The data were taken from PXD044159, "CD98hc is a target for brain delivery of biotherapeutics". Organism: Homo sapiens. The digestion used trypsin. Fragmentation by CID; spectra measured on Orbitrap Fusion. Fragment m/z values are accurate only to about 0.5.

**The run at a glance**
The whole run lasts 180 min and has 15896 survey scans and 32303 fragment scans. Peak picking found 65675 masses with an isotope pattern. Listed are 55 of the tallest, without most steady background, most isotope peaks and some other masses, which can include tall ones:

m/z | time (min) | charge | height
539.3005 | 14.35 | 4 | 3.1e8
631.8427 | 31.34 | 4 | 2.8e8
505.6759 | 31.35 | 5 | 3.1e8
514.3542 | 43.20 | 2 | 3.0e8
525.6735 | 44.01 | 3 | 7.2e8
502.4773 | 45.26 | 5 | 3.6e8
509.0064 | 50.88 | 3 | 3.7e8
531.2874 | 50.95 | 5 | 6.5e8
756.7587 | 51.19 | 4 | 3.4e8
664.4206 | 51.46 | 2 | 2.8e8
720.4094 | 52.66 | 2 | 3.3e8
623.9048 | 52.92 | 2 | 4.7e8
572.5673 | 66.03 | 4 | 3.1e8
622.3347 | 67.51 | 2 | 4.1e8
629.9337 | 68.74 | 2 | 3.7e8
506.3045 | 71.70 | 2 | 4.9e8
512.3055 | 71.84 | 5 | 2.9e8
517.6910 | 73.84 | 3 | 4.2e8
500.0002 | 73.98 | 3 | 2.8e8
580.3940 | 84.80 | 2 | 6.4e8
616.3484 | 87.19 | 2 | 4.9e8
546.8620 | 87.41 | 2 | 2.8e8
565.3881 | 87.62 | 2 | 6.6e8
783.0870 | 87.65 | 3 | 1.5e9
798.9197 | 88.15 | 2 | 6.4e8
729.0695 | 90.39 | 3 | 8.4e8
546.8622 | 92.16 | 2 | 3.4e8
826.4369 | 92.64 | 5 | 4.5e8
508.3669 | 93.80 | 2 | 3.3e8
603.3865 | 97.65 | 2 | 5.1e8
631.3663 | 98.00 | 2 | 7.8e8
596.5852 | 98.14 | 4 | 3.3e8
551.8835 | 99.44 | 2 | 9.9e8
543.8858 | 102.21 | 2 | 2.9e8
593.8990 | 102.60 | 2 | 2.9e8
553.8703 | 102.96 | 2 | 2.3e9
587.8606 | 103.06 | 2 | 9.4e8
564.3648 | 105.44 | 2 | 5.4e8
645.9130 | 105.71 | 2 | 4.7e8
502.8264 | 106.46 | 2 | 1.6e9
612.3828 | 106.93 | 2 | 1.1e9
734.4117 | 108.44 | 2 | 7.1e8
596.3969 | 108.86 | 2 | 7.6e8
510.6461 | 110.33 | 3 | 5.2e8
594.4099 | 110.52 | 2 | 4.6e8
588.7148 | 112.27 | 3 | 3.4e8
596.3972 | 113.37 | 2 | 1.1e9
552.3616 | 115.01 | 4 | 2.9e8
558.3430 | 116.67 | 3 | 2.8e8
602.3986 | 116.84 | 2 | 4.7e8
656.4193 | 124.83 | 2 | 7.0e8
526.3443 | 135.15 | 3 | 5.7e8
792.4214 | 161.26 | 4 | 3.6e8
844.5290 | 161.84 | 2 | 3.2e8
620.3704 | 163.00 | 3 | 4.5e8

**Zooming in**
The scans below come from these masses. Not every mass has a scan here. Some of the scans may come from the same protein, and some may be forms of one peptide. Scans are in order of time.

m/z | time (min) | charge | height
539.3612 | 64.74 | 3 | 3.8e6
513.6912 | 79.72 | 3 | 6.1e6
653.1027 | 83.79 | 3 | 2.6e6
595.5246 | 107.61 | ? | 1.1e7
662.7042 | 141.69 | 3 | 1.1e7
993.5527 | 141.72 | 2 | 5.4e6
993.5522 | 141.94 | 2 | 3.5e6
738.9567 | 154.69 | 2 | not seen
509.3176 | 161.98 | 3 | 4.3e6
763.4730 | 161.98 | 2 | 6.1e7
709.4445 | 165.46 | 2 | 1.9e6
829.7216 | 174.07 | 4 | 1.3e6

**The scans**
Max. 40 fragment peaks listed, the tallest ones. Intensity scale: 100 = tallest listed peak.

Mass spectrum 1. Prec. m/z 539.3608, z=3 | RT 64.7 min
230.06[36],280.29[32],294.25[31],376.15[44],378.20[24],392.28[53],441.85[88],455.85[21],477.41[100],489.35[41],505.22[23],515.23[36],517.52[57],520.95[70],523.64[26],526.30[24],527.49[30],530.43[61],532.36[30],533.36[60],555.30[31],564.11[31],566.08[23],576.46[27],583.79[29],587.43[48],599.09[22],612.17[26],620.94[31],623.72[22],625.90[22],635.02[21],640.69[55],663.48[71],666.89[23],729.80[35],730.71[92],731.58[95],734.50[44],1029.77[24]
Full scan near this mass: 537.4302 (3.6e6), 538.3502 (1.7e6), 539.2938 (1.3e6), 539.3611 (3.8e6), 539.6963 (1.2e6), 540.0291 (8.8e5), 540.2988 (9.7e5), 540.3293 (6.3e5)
Identified fragments: y1 +K(tmt) = 376.15, y2 +L = 489.35, y3 +S = 576.46, y4 +S = 663.48, y5 +A = 734.50, y8 +PVV = 1029.77, y8^2+ = 515.23, b1 +(tmt)-K(tmt) = 587.43, b1^2+ = 294.25, b3^2+ +PV = 392.28, b4^2+ +V = 441.85, b5^2+ +A = 477.41, b6^2+ +S = 520.95, b8^2+ +SL = 620.94, b8-H2O^2+ = 612.17, precursor-H2O^3+ = 533.36
Candidate sequences:
  (tmt)-K(tmt)PVVASSLK(tmt), probability 99%
Protein: Uncharacterized protein C2orf42 (C2orf42, Q9NWW7)

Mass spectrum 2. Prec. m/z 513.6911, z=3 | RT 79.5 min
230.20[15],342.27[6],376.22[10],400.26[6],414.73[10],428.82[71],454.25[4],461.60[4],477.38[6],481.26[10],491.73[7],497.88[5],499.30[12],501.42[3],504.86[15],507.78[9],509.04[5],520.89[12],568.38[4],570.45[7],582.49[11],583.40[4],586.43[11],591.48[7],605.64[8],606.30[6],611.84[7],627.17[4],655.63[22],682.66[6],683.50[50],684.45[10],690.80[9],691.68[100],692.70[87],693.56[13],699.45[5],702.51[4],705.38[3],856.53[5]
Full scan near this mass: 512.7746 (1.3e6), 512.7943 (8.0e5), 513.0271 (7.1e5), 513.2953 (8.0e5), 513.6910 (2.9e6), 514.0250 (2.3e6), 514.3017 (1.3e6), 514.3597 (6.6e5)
Identified fragments: y1 +K(tmt) = 376.22, y3 +PL = 586.43, y4 +P = 683.50, y4^2+ = 342.27, y5^2+ +K(tmt) = 520.89, y6^2+ +V = 570.45, y7^2+ +L = 627.17, b2 +(tmt)-GL = 400.26, b3 +V = 499.30, b4 +K(tmt) = 856.53, b4^2+ = 428.82, b5^2+ +P = 477.38, b7^2+ +PL = 582.49, y3-H2O = 568.38, b3-H2O = 481.26, precursor-H2O^3+ = 507.78, y4 isotope = 684.45
Candidate sequences:
  (tmt)-GLVK(tmt)PPLK(tmt), probability 99%
Protein: WD repeat and FYVE domain-containing protein 3 (WDFY3, Q8IZQ1)

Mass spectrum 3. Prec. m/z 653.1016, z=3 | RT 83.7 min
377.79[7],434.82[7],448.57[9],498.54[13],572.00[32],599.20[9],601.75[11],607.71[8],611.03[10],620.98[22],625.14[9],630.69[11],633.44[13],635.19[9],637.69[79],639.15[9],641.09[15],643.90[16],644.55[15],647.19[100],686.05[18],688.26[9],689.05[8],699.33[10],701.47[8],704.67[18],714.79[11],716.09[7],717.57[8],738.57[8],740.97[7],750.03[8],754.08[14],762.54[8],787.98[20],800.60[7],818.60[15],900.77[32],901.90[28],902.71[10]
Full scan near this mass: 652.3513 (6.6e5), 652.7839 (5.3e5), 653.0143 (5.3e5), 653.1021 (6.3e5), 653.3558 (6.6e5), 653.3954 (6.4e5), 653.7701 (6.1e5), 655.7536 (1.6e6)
Identified fragments: y9^2+ = 637.69, y10^2+ +P = 686.05, b5^2+ = 498.54, b6^2+ +F = 572.00, b9-H2O^2+ = 704.67, precursor-H2O^3+ = 647.19
Candidate sequences:
  (tmt)-K(tmt)PVIVFVPSRK(tmt), probability 98%
Protein: U5 small nuclear ribonucleoprotein 200 kDa helicase (SNRNP200, O75643)

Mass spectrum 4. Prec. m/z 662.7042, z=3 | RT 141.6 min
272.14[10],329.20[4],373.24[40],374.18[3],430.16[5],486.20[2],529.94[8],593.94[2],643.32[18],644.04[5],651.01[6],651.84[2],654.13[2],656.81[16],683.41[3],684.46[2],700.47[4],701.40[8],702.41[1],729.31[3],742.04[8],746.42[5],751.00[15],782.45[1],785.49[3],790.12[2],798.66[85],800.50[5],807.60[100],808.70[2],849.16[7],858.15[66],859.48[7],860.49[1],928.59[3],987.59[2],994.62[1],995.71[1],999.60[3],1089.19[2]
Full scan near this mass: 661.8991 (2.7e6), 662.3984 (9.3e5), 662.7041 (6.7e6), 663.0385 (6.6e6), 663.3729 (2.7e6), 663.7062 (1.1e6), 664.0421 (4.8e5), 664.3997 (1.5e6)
Identified fragments: y2 +PR = 272.14, y3 +T = 373.24, y6 +NTL = 701.40, y7 +V = 800.50, y8 +Q = 928.59, y9 +A = 999.60, b5 = 746.42, b6 +I = 859.48, b7 +Q = 987.59, b8^2+ +A = 529.94, b10^2+ +QV = 643.32, b11^2+ +N = 700.47, b12^2+ +T = 751.00, b13^2+ +L = 807.60, b14^2+ +T = 858.15, y6-H2O = 683.41, b12-H2O^2+ = 742.04, b13-H2O^2+ = 798.66, b14-H2O^2+ = 849.16, y3 isotope = 374.18, y6-H2O isotope = 684.46, y6 isotope = 702.41, b6 isotope = 860.49
Candidate sequences:
  (tmt)-SWATAIQAQVNTLTPR, probability 99%
Protein: Alpha-1-syntrophin (SNTA1, Q13424)

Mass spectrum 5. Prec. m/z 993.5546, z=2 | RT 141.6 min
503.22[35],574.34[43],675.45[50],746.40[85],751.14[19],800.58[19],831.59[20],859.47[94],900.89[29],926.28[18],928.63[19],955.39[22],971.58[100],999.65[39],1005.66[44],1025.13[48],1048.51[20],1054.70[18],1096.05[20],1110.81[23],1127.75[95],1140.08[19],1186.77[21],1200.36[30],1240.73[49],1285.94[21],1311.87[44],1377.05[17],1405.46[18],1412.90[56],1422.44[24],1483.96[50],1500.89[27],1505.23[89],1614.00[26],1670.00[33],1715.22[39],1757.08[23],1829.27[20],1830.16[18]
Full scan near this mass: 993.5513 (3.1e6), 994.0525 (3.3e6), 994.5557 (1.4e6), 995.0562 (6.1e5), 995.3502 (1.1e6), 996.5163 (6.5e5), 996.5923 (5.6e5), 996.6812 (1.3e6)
Same neutral mass as scan 4, at another charge and at about the same time. Recurring here: scan 4's b5, b6, y7, y8 and y9.
Identified fragments: y7 = 800.58, y8 +Q = 928.63, y9 +A = 999.65, y10 +Q = 1127.75, y11 +I = 1240.73, y12 +A = 1311.87, y13 +T = 1412.90, y14 +A = 1483.96, y15 +W = 1670.00, b2 +(tmt)-SW = 503.22, b3 +A = 574.34, b4 +T = 675.45, b5 +A = 746.40, b6 +I = 859.47, b9 +QAQ = 1186.77, b10 +V = 1285.94, b12 +NT = 1500.89, b13 +L = 1614.00, a6 = 831.59
Candidate sequences:
  (tmt)-SWATAIQAQVNTLTPR, probability 99%
Protein: Alpha-1-syntrophin (SNTA1, Q13424)

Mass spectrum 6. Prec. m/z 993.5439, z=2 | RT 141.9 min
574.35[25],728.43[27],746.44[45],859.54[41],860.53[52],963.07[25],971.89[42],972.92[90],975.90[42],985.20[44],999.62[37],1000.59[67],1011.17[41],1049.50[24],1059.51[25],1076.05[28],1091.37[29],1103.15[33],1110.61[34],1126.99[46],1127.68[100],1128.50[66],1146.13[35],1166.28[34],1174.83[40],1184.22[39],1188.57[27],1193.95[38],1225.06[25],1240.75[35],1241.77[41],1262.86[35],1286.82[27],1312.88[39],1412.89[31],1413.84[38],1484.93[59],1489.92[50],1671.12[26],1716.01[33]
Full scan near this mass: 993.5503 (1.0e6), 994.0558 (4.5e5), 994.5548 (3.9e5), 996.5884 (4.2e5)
Same neutral mass as scan 4, at another charge and at about the same time. Recurring here: scan 4's b5, b6 and y9.
Identified fragments: y9 = 999.62, y10 +Q = 1127.68, y11 +I = 1240.75, y13 +TA = 1412.89, b3 +(tmt)-SWA = 574.35, b5 +TA = 746.44, b6 +I = 859.54, b5-H2O = 728.43, y10 isotope = 1128.50
Candidate sequences:
  (tmt)-SWATAIQAQVNTLTPR, probability 90%
Protein: Alpha-1-syntrophin (SNTA1, Q13424)

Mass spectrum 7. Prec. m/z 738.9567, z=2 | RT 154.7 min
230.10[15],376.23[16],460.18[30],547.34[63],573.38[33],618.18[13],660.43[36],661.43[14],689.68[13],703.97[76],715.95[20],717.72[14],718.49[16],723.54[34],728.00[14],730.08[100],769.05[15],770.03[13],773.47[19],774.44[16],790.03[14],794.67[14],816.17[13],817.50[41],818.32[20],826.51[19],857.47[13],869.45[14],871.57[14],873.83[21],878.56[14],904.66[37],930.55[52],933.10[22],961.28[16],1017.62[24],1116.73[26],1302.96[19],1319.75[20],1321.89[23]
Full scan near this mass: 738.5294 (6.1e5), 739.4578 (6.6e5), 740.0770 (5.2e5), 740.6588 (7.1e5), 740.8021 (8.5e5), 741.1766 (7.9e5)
Identified fragments: y1 +K(tmt) = 376.23, y3 +GN = 547.34, y4 +I = 660.43, y5 +L = 773.47, y6 +M = 904.66, y7 +I = 1017.62, y8 +V = 1116.73, b2 +(tmt)-MV = 460.18, b3 +I = 573.38, b5 +ML = 817.50, b6 +I = 930.55, precursor-H2O^2+ = 730.08, y4 isotope = 661.43, b5 isotope = 818.32
Candidate sequences:
  (tmt)-MVIMLIGNK(tmt), probability 99%
Protein: Ras-related protein Rab-2A (RAB2A, P61019) (or a close relative)

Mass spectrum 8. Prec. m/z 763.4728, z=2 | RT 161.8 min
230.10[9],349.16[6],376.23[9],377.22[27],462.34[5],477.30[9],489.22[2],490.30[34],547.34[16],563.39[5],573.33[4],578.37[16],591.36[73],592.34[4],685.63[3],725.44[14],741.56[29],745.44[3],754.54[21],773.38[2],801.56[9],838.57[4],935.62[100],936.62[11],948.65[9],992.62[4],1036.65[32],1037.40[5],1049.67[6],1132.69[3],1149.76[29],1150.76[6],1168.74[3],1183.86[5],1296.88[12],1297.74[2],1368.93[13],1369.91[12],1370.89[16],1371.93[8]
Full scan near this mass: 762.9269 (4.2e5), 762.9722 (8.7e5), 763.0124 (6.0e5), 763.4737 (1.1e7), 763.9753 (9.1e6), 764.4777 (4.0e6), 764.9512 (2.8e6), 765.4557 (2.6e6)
Identified fragments: y1 +K(tmt) = 376.23, y2 +T = 477.30, y3 +T = 578.37, y4 +F = 725.44, y5 +L = 838.57, y6 +P = 935.62, y7 +T = 1036.65, y8 +L = 1149.76, b1 +(tmt)-F = 377.22, b2 +L = 490.30, b3 +T = 591.36, b5 +PL = 801.56, b6 +F = 948.65, b7 +T = 1049.67, b3-H2O = 573.33, a1 = 349.16, a2 = 462.34, a3 = 563.39, precursor-H2O^2+ = 754.54, b3 isotope = 592.34, y6 isotope = 936.62
Candidate sequences:
  (tmt)-FLTPLFTTK(tmt), probability 99%
Protein: Ammonium transporter Rh type A (RHAG, Q02094)

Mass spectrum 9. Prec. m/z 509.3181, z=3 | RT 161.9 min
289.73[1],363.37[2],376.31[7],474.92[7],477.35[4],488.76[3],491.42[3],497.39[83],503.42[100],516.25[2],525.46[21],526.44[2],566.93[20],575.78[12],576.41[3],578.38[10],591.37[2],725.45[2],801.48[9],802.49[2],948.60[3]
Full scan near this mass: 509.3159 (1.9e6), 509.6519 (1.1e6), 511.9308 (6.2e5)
Same neutral mass as scan 8, in a different charge state and at about the same time. The peaks in common include scan 8's b3, b5, b6, y1, y2, y3 and y4.
Identified fragments: y1 +K(tmt) = 376.31, y2 +T = 477.35, y3 +T = 578.38, y4 +F = 725.45, b3 +(tmt)-FLT = 591.37, b5 +PL = 801.48, b6 +F = 948.60, b6^2+ = 474.92, b7^2+ +T = 525.46, b7-H2O^2+ = 516.25, b8-H2O^2+ or y8-NH3^2+ = 566.93, b8^2+ or y8^2+ = 575.78, precursor-H2O^3+ = 503.42, b5 isotope = 802.49
Candidate sequences:
  (tmt)-FLTPLFTTK(tmt), probability 99%
Protein: Ammonium transporter Rh type A (RHAG, Q02094)

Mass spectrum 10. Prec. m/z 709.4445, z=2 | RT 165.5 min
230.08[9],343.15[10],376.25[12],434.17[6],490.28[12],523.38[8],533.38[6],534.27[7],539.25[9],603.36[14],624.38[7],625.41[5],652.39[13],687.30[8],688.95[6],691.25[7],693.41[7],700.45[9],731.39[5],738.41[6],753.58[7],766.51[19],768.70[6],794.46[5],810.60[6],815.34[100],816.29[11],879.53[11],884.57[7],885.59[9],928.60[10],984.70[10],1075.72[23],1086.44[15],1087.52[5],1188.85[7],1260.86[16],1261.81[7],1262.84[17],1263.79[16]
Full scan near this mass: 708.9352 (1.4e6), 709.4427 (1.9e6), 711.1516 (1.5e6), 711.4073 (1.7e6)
Identified fragments: y1 +K(tmt) = 376.25, y2 +Y = 539.25, y3 +L = 652.39, y4 +Y = 815.34, y5 +I = 928.60, y6 +F = 1075.72, b1 +(tmt)-L = 343.15, b2 +F = 490.28, b3 +I = 603.36, b4 +Y = 766.51, b5 +L = 879.53, a4 = 738.41, precursor-H2O^2+ = 700.45, y4 isotope = 816.29
Candidate sequences:
  (tmt)-LFIYLYK(tmt), probability 99%
Protein: WD repeat and FYVE domain-containing protein 3 (WDFY3, Q8IZQ1)

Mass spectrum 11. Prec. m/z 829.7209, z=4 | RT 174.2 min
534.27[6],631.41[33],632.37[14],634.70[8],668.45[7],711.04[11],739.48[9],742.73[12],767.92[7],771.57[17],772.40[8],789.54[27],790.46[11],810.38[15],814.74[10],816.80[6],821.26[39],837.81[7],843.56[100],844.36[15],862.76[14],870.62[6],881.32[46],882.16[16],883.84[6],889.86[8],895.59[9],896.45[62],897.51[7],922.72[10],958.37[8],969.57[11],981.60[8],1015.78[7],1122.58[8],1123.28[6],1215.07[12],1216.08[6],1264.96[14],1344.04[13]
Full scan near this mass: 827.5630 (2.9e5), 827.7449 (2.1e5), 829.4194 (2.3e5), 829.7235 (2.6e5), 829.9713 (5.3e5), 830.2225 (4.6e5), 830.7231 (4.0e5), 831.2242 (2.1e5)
Identified fragments: y3 +GTK(tmt) = 534.27, y4 +P = 631.41, y6 +GT = 789.54, b9^2+ = 634.70, b11^2+ +PL = 739.48, b13^2+ +PW = 881.32, b15^2+ +PG = 958.37, b20^2+ = 1215.07, y6-H2O = 771.57, y7-H2O = 870.62, y22^3+ or y15-H2O^2+ = 862.76, y4 isotope = 632.37, y6 isotope = 790.46
Candidate sequences:
  (tmt)-VTLTSPWPRPLPWPGNTLGQVGTPGTK(tmt), probability 90%
Protein: GH3 domain-containing protein (GHDC, Q8N2G8)

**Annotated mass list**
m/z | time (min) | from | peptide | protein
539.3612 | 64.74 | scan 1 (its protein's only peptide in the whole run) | (tmt)-K(tmt)PVVASSLK(tmt) | C2orf42 (rests on one peptide)
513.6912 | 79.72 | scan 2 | (tmt)-GLVK(tmt)PPLK(tmt) | WDFY3
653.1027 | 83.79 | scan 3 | (tmt)-K(tmt)PVIVFVPSRK(tmt) | SNRNP200
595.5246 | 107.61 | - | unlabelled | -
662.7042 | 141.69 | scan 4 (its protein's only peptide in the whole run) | (tmt)-SWATAIQAQVNTLTPR | SNTA1 (rests on one peptide)
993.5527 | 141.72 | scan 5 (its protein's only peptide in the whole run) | (tmt)-SWATAIQAQVNTLTPR | SNTA1 (rests on one peptide)
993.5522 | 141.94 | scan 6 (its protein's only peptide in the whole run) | (tmt)-SWATAIQAQVNTLTPR | SNTA1 (rests on one peptide)
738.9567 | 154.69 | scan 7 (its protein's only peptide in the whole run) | (tmt)-MVIMLIGNK(tmt) | RAB2A (or a close relative) (rests on one peptide)
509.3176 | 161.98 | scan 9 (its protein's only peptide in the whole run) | (tmt)-FLTPLFTTK(tmt) | RHAG (rests on one peptide)
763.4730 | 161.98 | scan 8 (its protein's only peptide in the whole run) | (tmt)-FLTPLFTTK(tmt) | RHAG (rests on one peptide)
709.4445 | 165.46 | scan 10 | (tmt)-LFIYLYK(tmt) | WDFY3
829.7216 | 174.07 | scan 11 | (tmt)-VTLTSPWPRPLPWPGNTLGQVGTPGTK(tmt) | GHDC

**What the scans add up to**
- Scans 2 and 10: 2 peptides of WD repeat and FYVE domain-containing protein 3 (WDFY3, Q8IZQ1). These scans cover residues 768-774 and 2481-2488 of its 3526 residues.